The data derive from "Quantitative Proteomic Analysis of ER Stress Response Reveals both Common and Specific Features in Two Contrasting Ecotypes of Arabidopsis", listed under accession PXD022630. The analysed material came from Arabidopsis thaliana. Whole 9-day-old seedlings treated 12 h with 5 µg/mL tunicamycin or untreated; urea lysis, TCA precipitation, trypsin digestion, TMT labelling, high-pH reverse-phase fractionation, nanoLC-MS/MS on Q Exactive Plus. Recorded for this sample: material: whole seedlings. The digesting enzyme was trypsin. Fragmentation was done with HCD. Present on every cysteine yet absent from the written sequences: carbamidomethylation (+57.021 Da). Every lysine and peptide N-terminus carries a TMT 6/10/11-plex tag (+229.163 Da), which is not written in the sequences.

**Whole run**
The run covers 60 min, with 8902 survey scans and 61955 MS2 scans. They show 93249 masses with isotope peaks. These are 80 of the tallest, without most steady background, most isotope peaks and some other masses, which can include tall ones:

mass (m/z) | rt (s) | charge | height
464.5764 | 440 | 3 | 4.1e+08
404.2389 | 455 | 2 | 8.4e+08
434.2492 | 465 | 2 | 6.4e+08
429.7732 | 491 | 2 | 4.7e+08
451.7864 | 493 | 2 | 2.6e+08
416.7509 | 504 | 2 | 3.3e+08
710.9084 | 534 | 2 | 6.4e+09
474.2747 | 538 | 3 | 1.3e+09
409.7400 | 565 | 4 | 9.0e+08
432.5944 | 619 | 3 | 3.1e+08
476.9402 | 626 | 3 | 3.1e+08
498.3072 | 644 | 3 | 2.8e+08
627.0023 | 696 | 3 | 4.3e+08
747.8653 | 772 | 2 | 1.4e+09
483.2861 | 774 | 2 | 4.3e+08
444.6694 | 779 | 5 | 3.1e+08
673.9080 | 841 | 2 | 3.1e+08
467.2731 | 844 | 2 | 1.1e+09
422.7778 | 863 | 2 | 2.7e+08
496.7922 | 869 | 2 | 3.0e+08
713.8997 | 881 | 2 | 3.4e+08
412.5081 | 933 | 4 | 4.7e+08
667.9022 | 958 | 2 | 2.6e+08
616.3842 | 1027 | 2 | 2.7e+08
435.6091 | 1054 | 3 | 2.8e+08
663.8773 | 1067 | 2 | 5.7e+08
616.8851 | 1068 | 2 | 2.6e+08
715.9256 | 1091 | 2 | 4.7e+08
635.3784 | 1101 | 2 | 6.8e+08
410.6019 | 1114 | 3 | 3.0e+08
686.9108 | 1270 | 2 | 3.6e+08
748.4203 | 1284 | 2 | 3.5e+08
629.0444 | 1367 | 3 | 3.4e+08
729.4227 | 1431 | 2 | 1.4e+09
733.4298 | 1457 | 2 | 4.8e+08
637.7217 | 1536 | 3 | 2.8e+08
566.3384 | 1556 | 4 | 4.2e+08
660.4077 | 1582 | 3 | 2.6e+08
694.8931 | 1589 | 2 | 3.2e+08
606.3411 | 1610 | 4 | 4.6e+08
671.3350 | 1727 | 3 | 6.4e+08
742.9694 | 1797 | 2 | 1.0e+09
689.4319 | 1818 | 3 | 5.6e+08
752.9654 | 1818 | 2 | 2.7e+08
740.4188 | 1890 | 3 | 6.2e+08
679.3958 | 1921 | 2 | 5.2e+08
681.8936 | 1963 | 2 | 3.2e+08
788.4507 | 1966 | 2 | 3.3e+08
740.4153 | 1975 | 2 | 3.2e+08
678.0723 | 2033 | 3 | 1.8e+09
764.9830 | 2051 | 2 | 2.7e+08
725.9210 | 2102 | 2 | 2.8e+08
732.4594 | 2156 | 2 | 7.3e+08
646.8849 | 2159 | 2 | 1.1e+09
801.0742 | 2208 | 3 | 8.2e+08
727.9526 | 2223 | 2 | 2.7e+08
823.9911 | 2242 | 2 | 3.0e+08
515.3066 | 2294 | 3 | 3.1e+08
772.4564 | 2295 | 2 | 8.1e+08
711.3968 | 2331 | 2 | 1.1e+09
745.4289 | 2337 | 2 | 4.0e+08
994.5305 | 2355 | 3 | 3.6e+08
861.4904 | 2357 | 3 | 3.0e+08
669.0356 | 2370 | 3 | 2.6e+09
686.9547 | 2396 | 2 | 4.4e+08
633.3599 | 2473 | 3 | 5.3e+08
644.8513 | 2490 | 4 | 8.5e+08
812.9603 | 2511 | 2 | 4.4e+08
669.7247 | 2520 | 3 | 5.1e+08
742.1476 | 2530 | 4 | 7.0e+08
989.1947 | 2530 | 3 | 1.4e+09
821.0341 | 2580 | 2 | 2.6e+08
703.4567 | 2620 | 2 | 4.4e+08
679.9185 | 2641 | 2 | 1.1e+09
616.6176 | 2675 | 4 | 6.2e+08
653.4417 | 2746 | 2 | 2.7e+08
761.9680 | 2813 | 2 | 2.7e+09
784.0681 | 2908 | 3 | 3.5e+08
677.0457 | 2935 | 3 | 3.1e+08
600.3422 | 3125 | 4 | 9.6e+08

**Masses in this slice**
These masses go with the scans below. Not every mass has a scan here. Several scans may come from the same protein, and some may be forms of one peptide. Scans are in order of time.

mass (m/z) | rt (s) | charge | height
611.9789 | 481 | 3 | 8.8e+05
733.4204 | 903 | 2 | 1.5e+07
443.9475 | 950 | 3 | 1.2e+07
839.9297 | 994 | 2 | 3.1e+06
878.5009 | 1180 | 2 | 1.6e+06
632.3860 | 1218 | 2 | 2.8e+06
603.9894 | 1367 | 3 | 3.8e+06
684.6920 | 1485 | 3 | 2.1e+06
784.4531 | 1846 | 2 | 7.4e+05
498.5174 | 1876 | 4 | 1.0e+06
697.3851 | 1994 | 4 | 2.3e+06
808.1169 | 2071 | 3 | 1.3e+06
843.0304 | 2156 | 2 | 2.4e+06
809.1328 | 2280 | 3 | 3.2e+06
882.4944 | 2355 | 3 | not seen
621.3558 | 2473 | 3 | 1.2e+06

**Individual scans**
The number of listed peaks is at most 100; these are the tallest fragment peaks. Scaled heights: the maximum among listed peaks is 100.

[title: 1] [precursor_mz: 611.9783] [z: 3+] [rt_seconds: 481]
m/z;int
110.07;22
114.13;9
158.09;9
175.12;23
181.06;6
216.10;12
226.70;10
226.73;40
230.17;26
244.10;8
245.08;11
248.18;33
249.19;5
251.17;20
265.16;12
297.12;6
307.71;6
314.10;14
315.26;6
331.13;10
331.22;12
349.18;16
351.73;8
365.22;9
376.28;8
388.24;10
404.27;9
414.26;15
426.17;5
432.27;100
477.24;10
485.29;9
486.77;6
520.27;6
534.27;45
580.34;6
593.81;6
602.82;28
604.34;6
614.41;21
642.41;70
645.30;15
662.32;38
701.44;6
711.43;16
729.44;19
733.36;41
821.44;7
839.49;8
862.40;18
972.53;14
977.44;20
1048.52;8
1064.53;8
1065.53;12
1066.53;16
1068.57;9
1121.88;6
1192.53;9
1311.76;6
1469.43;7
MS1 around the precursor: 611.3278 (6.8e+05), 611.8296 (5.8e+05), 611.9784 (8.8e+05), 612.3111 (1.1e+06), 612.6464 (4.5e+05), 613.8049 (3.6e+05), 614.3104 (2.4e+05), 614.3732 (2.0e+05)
Fragment matches: y1-17 158.09, y1 175.12, int SQ 216.10, tag ion 230.17, int QD 244.10, int DE 245.08, int SQD 331.13, b1 331.22, y3 349.18, a2 404.27, b2-18 414.26, b2 432.27, y4 477.24, y5 534.27, a4 614.41, b4 642.41, y6-17 645.30, y6 662.32, a5 701.44, b5-18 711.43, b5 729.44, y7 733.36, b6-18 839.49, y8 862.40, b7 972.53, y9 977.44, y11 1192.53
First choice: TTPISQDEAQGQSSR
Probability correct: 90%
Alternative assignments: none
Source protein: DNA-directed RNA polymerase II subunit 2 (NRPB2, P38420)

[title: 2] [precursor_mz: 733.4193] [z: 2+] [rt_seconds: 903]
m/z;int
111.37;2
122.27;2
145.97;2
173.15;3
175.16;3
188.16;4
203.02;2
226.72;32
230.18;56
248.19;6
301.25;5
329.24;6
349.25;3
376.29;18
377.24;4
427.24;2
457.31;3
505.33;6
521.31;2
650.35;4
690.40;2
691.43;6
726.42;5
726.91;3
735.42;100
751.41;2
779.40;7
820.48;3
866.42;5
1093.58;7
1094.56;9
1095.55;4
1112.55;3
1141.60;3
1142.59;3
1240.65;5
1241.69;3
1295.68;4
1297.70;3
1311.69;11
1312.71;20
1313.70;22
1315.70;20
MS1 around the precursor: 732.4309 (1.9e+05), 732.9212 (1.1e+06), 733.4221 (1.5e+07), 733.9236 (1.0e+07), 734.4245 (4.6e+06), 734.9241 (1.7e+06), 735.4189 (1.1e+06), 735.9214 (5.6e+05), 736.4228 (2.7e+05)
Fragment matches: none
First choice: no reliable match

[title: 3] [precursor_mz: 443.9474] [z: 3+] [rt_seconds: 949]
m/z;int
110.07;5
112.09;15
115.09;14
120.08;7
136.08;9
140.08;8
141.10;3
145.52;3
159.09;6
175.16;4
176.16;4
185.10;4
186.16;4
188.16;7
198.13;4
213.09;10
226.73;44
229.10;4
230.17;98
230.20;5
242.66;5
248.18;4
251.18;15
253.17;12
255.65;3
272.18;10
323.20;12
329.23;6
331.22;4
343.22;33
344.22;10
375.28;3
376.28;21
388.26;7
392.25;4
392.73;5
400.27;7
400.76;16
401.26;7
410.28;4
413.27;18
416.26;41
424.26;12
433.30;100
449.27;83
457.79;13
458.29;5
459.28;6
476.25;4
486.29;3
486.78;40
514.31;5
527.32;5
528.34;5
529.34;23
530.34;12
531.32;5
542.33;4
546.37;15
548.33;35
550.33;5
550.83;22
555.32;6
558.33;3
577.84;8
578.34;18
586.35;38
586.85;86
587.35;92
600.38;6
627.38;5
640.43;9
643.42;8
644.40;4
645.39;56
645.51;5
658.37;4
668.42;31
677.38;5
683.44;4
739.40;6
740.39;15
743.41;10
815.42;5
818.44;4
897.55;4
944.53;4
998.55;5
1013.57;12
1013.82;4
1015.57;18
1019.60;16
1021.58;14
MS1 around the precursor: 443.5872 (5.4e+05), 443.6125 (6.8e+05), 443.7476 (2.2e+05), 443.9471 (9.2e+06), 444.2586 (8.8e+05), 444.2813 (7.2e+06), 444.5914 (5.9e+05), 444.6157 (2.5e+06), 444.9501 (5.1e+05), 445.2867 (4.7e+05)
Fragment matches: immonium R-17 112.09, immonium W 159.09, tag ion 230.17, y4^2 323.20, b3^2 343.22, y1 376.28, a1 388.26, y5-18^2 392.25, y5-17^2 392.73, b1 416.26, y2 433.30, b5^2 449.27, y6^2 457.79, y6^2 isotope 458.29, b2 529.34, b2 isotope 530.34, y3 548.33, y4-18 627.38, y4 645.39, b3-17 668.42, y6-17 897.55
First choice: WLRPDGK
Probability correct: 99%
Alternative assignments: none
Source protein: S-adenosylmethionine synthase 3 (METK3, Q9SJL8) (or a close relative)

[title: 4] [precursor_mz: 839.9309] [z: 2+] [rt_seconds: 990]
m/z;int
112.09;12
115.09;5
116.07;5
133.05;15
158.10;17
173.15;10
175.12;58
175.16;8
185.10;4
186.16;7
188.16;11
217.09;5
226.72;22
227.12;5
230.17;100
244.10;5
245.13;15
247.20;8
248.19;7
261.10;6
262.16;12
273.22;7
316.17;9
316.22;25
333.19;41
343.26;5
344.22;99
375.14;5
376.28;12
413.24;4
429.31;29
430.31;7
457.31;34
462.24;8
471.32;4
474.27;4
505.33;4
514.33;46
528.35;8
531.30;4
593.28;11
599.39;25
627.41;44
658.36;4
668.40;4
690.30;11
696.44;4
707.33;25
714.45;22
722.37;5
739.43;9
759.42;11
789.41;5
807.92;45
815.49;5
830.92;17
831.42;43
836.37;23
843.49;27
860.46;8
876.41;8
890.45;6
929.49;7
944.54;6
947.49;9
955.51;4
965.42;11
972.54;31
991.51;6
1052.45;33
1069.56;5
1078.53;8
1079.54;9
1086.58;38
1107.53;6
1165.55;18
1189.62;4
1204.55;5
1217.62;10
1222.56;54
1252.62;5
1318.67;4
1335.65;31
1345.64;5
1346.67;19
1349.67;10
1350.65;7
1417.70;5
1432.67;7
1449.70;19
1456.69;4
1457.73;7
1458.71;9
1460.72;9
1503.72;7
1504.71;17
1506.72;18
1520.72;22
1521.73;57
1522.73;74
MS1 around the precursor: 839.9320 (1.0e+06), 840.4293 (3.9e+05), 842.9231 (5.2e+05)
Fragment matches: immonium R-17 112.09, y1-17 158.10, y1 175.12, int SE 217.09, tag ion 230.17, int EN 244.10, y2-17 245.13, int ME 261.10, y2 262.16, y3-17 316.17, a1 316.22, y3 333.19, b1 344.22, int ENM 375.14, a2 429.31, a2 isotope 430.31, b2 457.31, y4 462.24, b3 514.33, y5 593.28, b4 627.41, y6-17 690.30, b5-18 696.44, y6 707.33, b5 714.45, a6 815.49, precursor-18^2 830.92, precursor-17^2 831.42, y7 836.37, b6 843.49, a7 944.54, b7-17 955.51, y8 965.42, b7 972.54, y9 1052.45, b8-17 1069.56, b8 1086.58, a9 1189.62, y11-18 1204.55, b9 1217.62, y11 1222.56, a10 1318.67, y12 1335.65, b10 1346.67, b11 1417.70
First choice: NLGLSEENMEASR
Probability correct: 99%
Alternative assignments: none
Source protein: 3-ketoacyl-CoA synthase 10 (FDH, Q570B4)
Looks chimeric with: LQGACTSCPSSSTTMTM[Oxidation]GIER [z=3] - b2 471.32, y4 474.27, b3 528.35, y6 722.37, b5 759.42, b6 860.46, b7 947.49, b8 1107.53

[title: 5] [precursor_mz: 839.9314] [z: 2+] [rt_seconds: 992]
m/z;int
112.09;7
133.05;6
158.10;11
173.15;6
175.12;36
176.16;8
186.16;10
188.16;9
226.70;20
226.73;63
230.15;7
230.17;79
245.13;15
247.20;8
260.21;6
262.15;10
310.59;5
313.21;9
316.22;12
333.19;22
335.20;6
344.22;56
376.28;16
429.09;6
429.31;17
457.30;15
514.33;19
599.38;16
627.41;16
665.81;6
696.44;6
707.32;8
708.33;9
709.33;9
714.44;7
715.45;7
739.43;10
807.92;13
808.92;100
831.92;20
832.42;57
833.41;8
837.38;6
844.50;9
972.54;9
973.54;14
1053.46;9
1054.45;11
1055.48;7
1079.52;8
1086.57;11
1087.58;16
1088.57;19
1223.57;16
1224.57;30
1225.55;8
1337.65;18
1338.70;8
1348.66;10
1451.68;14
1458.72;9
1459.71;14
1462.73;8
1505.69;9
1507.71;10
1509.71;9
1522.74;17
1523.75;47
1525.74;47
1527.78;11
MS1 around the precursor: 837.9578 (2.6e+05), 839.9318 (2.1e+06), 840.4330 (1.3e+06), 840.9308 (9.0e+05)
Same precursor as scan 4 and at about the same time. Recurring here: scan 4's b4, b5, b7, b8, y1, y2, y3 and y6.
Fragment matches: immonium R-17 112.09, y1-17 158.10, y1 175.12, tag ion 230.17, y2-17 245.13, y2 262.15, a1 316.22, y3 333.19, b1 344.22, a2 429.31, b2 457.30, b3 514.33, b4 627.41, b5-18 696.44, y6 707.32, b5 714.44, b7 972.54, b8 1086.57
First choice: NLGLSEENMEASR
Probability correct: 99%
Alternative assignments: none
Source protein: 3-ketoacyl-CoA synthase 10 (FDH, Q570B4)

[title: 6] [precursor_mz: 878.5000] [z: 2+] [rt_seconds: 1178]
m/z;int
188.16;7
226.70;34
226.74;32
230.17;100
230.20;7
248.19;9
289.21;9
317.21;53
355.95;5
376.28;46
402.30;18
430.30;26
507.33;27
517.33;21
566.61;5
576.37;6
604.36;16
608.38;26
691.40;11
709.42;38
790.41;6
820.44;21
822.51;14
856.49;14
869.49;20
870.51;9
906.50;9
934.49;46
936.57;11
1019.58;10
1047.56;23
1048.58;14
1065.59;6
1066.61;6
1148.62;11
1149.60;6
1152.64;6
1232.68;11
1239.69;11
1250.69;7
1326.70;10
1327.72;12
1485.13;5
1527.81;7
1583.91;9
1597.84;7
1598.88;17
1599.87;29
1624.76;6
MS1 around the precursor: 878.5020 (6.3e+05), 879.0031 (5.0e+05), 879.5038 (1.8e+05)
Fragment matches: tag ion 230.17, a1 289.21, b1 317.21, y1 376.28, a2 402.30, b2 430.30, y2 507.33, b3 517.33, a4 576.37, b4 604.36, y3 608.38, b5 691.40, y4 709.42, b6 820.44, y5 822.51, precursor-18^2 869.49, a7 906.50, b7 934.49, y6 936.57, a8 1019.58, b8 1047.56, y7-17 1048.58, y7 1065.59, b9 1148.62, y8 1152.64, y9 1239.69, y10 1326.70, y10 isotope 1327.72
First choice: SISSSENITTMK
Probability correct: 99%
Alternative assignments: none
Source protein: 3-ketoacyl-CoA synthase 10 (FDH, Q570B4)

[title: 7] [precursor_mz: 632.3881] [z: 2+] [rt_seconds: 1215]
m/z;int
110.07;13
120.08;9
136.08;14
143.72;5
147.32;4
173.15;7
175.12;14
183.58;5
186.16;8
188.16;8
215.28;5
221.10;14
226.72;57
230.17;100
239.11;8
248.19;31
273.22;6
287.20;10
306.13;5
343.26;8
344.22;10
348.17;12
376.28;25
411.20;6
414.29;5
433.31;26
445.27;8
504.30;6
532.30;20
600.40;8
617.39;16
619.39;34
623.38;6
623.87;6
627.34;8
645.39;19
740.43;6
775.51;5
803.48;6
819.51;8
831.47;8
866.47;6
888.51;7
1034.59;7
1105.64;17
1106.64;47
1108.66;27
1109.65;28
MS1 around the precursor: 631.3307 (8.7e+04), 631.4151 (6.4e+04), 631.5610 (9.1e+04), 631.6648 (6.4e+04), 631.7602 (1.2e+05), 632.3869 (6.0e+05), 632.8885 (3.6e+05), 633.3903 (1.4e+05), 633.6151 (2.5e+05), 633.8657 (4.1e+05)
Fragment matches: tag ion 230.17, b1 287.20, b2 344.22, y1 376.28, y2 433.31, b3 445.27, a4 504.30, b4 532.30, a5 617.39, y3 619.39, precursor-18^2 623.38, precursor-17^2 623.87, b5 645.39, a6 803.48, y5 819.51, b6 831.47
First choice: GGTSIWGK
Probability correct: 99%
Alternative assignments: none
Source protein: Peptidyl-prolyl cis-trans isomerase CYP18-1 (CYP18-1, Q9LPC7)

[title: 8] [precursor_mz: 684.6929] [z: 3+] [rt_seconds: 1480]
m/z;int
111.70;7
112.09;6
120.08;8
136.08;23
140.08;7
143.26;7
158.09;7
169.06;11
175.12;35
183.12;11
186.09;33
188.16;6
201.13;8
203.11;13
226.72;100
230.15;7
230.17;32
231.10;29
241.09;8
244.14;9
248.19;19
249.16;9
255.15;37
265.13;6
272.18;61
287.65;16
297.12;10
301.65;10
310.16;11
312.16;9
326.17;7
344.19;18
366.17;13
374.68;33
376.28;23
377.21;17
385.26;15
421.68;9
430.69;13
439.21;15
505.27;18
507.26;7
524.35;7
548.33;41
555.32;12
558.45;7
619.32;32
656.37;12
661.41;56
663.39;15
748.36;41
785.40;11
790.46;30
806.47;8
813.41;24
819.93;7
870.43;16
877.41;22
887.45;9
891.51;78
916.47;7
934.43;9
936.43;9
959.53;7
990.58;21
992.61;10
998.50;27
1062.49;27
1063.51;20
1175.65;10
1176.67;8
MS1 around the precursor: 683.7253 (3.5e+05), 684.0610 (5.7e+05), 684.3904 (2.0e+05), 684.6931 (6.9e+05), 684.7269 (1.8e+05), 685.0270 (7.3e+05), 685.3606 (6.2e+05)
Fragment matches: immonium R-17 112.09, immonium Y 136.08, y1-17 158.09, y1 175.12, int VT-18 183.12, int GQ 186.09, int VT 201.13, int TE-28 203.11, tag ion 230.17, int TE 231.10, y2-17 255.15, y2 272.18, int TEL-18 326.17, int TEL 344.19, b1 377.21, y3 385.26, b2 505.27, int TELY 507.26, y4 548.33, b3-64 555.32, b3 619.32, y5 661.41, b4 748.36, y6 790.46, b5-64 813.41, b6-64 870.43, b5 877.41, y7 891.51, b6 934.43, y8 990.58, b7-64 998.50, b7 1062.49, b7 isotope 1063.51, y10 1175.65
First choice: M[Oxidation]QNEEGQVTELYIPR
Probability correct: 99%
Alternative assignments: none
Source protein: Small ribosomal subunit protein eS21y (RPS21C, Q3E902)

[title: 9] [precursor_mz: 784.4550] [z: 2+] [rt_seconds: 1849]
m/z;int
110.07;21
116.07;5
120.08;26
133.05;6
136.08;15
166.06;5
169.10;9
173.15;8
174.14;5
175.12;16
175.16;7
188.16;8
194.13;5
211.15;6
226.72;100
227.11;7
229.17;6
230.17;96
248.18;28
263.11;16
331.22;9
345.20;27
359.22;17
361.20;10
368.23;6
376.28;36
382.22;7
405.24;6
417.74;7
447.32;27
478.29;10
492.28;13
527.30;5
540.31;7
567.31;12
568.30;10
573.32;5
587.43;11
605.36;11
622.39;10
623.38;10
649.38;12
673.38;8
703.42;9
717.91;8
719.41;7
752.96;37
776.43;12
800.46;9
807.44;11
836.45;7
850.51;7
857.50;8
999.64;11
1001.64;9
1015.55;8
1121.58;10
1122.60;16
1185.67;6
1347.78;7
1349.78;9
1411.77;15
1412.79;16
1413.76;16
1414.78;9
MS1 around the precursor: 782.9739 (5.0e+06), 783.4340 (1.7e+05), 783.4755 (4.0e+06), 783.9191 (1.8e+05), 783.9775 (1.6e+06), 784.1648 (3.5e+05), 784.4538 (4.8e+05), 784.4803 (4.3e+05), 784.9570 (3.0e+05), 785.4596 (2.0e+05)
Fragment matches: immonium F 120.08, tag ion 230.17, b1 345.20, y1 376.28, y2 447.32, b2 492.28, b3 605.36, y4 649.38, b4 719.41, b8 1121.58
First choice: DFLNSISDAK
Probability correct: 95%
Alternative assignments: none
Source protein: Protein EXORDIUM-like 5 (EXL5, Q9SII5)

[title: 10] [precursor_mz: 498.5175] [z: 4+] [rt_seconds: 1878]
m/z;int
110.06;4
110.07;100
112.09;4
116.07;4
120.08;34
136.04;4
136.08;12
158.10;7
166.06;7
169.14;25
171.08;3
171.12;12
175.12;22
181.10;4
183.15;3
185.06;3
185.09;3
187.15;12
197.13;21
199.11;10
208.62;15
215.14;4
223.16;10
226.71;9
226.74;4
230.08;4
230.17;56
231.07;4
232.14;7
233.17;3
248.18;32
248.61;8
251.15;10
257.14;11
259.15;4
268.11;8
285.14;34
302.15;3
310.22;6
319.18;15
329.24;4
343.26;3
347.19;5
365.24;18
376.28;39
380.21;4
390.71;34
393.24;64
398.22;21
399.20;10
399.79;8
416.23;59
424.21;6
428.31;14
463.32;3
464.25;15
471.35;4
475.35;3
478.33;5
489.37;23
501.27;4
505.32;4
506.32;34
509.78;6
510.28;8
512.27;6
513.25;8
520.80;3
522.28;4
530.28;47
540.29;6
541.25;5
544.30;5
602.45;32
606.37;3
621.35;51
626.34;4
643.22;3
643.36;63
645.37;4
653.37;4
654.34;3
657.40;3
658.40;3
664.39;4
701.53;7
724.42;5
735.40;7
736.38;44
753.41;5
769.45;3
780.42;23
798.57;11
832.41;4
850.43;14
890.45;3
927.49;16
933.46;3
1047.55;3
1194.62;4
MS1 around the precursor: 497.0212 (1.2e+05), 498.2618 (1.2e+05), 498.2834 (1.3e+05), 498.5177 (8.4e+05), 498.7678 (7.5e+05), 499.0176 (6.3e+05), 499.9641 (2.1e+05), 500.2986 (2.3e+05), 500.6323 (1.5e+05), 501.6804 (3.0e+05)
Fragment matches: immonium H 110.07, immonium R-17 112.09, immonium F 120.08, immonium Y 136.08, y1-17 158.10, y1 175.12, int PS 185.09, int TI-28 187.15, int TI-18 197.13, y4^2 208.62, int TI 215.14, int HL-28 223.16, int DN 230.08, tag ion 230.17, int DD 231.07, y2 232.14, int HL 251.15, int FH-28 257.14, int FH 285.14, y3-17 302.15, y3 319.18, a1 365.24, y7^2 390.71, b1 393.24, y4-18 398.22, y4-17 399.20, y4 416.23, y8^2 464.25, a2 478.33, b2 506.32, y5-18 512.27, y5-17 513.25, y9^2 520.80, y5 530.28, b3 621.35, y6 643.36, b4 736.38, y7 780.42, b5 850.43, y8 927.49, b6-18 933.46
First choice: YLDDNTIFHLNPSGR
Probability correct: 99%
Alternative assignments: none
Source protein: S-adenosylmethionine synthase 3 (METK3, Q9SJL8)

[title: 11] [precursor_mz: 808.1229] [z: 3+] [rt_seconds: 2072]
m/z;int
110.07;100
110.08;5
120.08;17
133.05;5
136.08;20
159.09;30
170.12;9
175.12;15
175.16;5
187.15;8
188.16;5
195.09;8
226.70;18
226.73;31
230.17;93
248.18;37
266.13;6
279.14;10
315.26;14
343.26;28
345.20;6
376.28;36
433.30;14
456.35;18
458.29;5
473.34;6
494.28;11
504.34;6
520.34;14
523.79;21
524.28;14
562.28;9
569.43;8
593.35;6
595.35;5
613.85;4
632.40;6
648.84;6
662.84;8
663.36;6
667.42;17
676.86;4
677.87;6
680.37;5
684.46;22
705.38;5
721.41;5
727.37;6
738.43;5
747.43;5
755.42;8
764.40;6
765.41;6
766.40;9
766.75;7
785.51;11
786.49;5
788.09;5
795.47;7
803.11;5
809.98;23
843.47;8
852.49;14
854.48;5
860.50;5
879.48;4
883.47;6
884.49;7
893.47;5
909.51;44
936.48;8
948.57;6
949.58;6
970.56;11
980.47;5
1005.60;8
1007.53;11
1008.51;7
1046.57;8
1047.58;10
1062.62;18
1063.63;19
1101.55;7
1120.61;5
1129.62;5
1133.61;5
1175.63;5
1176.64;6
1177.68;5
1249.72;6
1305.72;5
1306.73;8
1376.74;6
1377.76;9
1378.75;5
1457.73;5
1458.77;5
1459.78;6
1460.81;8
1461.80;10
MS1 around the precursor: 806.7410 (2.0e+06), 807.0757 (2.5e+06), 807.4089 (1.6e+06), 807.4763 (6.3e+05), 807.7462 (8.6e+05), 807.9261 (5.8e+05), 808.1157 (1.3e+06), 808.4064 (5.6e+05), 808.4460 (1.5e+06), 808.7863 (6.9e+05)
Fragment matches: immonium H 110.07, immonium F 120.08, immonium Y 136.08, immonium W 159.09, int HG 195.09, tag ion 230.17, int GAH 266.13, a1 315.26, b1 343.26, y1 376.28, y2 433.30, b2 456.35, y3 520.34, y9^2 523.79, y9^2 isotope 524.28, b3 569.43, y4 667.42, b4 684.46, y5-17 721.41, b5 785.51, y6 795.47, y7 852.49, y8 909.51, b6 948.57, b6 isotope 949.58, b7 1005.60, y9 1046.57, y9 isotope 1047.58, b8 1062.62, b8 isotope 1063.63, b10 1305.72, b11 1376.74, b11 isotope 1377.76, b11 2nd isotope 1378.75, y14-17 1457.73
First choice: IIIDTYGGWGAHGGGAFSGK
Probability correct: 99%
Alternative assignments: none
Source protein: S-adenosylmethionine synthase 3 (METK3, Q9SJL8) (or a close relative)

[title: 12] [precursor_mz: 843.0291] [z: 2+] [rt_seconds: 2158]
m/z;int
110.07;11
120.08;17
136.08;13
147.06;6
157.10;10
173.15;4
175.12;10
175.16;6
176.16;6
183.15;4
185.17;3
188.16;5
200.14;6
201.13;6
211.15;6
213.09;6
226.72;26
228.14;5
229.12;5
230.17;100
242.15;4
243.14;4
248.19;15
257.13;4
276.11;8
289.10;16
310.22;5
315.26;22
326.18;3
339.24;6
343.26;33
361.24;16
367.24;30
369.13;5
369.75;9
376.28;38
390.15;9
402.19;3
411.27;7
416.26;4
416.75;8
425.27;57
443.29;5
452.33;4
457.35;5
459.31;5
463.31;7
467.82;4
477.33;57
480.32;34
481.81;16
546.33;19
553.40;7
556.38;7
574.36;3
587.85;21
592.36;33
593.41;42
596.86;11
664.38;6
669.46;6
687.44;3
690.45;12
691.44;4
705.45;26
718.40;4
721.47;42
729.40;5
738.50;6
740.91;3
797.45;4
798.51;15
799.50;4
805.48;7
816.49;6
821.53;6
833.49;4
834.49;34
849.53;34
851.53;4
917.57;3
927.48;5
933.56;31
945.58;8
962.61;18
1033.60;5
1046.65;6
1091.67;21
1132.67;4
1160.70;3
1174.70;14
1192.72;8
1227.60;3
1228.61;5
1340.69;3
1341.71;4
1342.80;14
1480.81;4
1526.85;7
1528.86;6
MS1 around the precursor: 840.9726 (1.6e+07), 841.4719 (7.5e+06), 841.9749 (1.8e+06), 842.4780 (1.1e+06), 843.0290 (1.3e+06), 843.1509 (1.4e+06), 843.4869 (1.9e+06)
Fragment matches: tag ion 230.17, a1 315.26, b1 343.26, y1 376.28, y2 463.31, b3 553.40, y5 690.45, y5 isotope 691.44, y6 805.48, y8 1033.60, y9 1132.67, y11 1342.80
First choice: LPIVVEDGGISK
Probability correct: 99%
Alternative assignments: none
Source protein: F28C11.8 (Q9LQD2)

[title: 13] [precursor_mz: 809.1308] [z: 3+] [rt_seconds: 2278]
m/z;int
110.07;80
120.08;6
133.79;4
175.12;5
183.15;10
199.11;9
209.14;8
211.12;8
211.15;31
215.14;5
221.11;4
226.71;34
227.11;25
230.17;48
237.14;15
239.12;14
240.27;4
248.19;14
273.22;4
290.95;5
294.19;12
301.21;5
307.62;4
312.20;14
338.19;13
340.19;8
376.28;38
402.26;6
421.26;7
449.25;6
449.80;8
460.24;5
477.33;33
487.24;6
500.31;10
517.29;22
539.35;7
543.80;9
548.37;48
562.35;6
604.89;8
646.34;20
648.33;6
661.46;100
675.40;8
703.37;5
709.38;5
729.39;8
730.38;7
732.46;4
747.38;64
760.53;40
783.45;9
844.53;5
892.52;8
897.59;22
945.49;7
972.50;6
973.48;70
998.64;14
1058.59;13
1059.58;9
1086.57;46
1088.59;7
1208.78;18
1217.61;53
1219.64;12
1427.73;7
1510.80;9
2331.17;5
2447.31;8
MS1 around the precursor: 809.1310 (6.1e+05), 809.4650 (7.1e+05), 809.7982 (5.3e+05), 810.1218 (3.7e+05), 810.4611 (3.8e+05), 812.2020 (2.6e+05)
Fragment matches: immonium H 110.07, int PL-28 183.15, int TP 199.11, int HV-28 209.14, int TH-28 211.12, int PL 211.15, int LT 215.14, int TH-18 221.11, int PE 227.11, tag ion 230.17, int HV 237.14, int TH 239.12, a1 273.22, int PLT-18 294.19, b1 301.21, int PLT 312.20, int THV 338.19, int PEL 340.19, y1 376.28, b2 402.26, int HVLA 421.26, int PLTH 449.25, y2 477.33, b3 517.29, y3 548.37, y9^2 604.89, b4 646.34, y4 661.46, b5 747.38, y5 760.53, y6 897.59, a7 945.49, b7 973.48, y7 998.64, a8 1058.59, a8 isotope 1059.58, b8 1086.57, y9 1208.78, b9 1217.61, b12-18 1510.80
First choice: ATDETPELMPLTHVLATK
Probability correct: 99%
Alternative assignments: none
Source protein: S-adenosylmethionine synthase 3 (METK3, Q9SJL8) (or a close relative)

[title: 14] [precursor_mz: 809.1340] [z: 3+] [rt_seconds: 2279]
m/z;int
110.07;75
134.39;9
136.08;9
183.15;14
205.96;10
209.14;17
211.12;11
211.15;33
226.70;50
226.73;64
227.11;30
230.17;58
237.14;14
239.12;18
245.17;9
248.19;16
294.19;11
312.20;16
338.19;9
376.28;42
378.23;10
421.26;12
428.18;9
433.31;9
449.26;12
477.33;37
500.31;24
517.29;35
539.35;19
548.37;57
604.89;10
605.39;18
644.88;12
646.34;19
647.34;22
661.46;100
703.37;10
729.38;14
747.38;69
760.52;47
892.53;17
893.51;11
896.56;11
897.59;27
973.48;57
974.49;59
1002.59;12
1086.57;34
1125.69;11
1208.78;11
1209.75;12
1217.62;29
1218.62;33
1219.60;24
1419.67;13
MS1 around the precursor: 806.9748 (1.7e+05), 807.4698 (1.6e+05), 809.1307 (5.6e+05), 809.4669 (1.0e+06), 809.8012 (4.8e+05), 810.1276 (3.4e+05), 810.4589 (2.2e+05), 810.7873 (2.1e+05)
The same precursor as scan 13 and at about the same time. Recurring here: that scan's y1, y2, y3, y4, y5, y6, y9 and y9^2.
Fragment matches: immonium H 110.07, int PL-28 183.15, int HV-28 209.14, int TH-28 211.12, int PL 211.15, int PE 227.11, tag ion 230.17, int HV 237.14, int TH 239.12, int PLT-18 294.19, int PLT 312.20, int THV 338.19, y1 376.28, int HVLA 421.26, int PLTH 449.26, y2 477.33, b3 517.29, y3 548.37, y9^2 604.89, b4 646.34, y4 661.46, b5-18 729.38, b5 747.38, y5 760.52, y6 897.59, b7 973.48, b7 isotope 974.49, b8 1086.57, y9 1208.78, b9 1217.62, b9 isotope 1218.62
First choice: ATDETPELMPLTHVLATK
Probability correct: 99%
Alternative assignments: none
Source protein: S-adenosylmethionine synthase 3 (METK3, Q9SJL8) (or a close relative)

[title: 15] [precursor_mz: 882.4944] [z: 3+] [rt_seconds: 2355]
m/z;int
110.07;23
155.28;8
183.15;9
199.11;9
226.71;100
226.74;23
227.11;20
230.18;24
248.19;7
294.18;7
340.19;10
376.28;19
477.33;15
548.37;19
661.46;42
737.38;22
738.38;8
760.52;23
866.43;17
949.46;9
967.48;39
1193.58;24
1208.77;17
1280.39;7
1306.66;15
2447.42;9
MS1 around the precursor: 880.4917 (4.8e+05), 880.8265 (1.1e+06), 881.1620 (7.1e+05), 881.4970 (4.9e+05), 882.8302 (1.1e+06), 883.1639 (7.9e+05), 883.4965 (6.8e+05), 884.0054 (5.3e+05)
Compared with scan 14, the neutral mass is about 220.08 Da heavier. Recurring here: that scan's y1, y2, y3, y4, y5 and y9. Moved by the same mass: scan 14's b3 to 737.38 (b5 here), b4 to 866.43 (b6 here), b5 to 967.48 (b7 here), b7 to 1193.58 (b9 here), b8 to 1306.66 (b10 here).
Fragment matches: immonium H 110.07, int TP 199.11, int PE 227.11, tag ion 230.18, int PEL 340.19, y1 376.28, y2 477.33, y3 548.37, y4 661.46, b5 737.38, b5 isotope 738.38, y5 760.52, b6 866.43, b7-18 949.46, b7 967.48, b9 1193.58, y9 1208.77, b10 1306.66
First choice: GYATDETPELMPLTHVLATK
Probability correct: 99%
Alternative assignments: none
Source protein: S-adenosylmethionine synthase 3 (METK3, Q9SJL8) (or a close relative)

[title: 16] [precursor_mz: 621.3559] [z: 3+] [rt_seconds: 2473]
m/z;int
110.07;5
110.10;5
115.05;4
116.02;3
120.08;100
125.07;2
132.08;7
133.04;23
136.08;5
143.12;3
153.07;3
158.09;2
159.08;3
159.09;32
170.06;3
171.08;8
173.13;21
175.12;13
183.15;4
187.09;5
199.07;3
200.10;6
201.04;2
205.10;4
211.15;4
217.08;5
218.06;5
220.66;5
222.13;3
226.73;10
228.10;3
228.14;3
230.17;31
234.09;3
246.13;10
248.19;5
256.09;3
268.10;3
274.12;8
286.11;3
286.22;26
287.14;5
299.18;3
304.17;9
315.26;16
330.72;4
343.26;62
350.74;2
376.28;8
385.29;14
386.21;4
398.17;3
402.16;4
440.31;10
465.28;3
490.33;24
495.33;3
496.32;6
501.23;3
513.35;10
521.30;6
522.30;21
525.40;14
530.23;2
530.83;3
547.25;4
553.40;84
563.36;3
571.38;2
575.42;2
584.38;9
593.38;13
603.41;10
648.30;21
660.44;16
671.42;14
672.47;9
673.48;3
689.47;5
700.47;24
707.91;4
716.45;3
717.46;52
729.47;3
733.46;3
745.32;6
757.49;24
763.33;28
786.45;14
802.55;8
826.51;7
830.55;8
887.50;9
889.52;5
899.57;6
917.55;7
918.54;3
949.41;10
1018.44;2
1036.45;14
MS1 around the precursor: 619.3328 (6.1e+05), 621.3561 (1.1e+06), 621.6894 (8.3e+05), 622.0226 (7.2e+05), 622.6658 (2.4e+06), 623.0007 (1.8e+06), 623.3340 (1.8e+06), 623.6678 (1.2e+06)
Fragment matches: none
First choice: none found

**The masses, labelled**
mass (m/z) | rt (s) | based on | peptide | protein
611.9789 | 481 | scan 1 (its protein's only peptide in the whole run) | TTPISQDEAQGQSSR | NRPB2 (rests on one peptide)
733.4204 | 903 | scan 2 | unknown | -
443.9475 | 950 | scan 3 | WLRPDGK | METK3 (or a close relative)
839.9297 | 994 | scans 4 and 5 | NLGLSEENMEASR | FDH
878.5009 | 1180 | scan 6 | SISSSENITTMK | FDH
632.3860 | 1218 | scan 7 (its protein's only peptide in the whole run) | GGTSIWGK | CYP18-1 (rests on one peptide)
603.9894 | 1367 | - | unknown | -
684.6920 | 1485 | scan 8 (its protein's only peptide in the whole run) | M[Oxidation]QNEEGQVTELYIPR | RPS21C (rests on one peptide)
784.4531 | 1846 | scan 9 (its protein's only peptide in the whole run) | DFLNSISDAK | EXL5 (rests on one peptide)
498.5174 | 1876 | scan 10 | YLDDNTIFHLNPSGR | METK3
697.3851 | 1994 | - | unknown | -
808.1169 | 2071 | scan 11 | IIIDTYGGWGAHGGGAFSGK | METK3 (or a close relative)
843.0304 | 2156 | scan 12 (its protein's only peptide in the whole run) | LPIVVEDGGISK | F28C11.8 (Q9LQD2) (rests on one peptide)
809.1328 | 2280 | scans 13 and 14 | ATDETPELMPLTHVLATK | METK3 (or a close relative)
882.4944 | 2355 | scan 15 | GYATDETPELMPLTHVLATK | METK3 (or a close relative)
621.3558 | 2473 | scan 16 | unknown | -

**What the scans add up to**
- Scans 3, 10, 11, 13, 14 and 15: 5 peptides of S-adenosylmethionine synthase 3 (METK3, Q9SJL8). These scans cover residues 128-147, 163-169, 223-237 and 254-273 of its 390 residues. 4 of the peptides could also come from a close relative.
- Scans 4, 5 and 6: 2 peptides of 3-ketoacyl-CoA synthase 10 (FDH, Q570B4). These scans cover residues 178-189 and 463-475 of its 550 residues.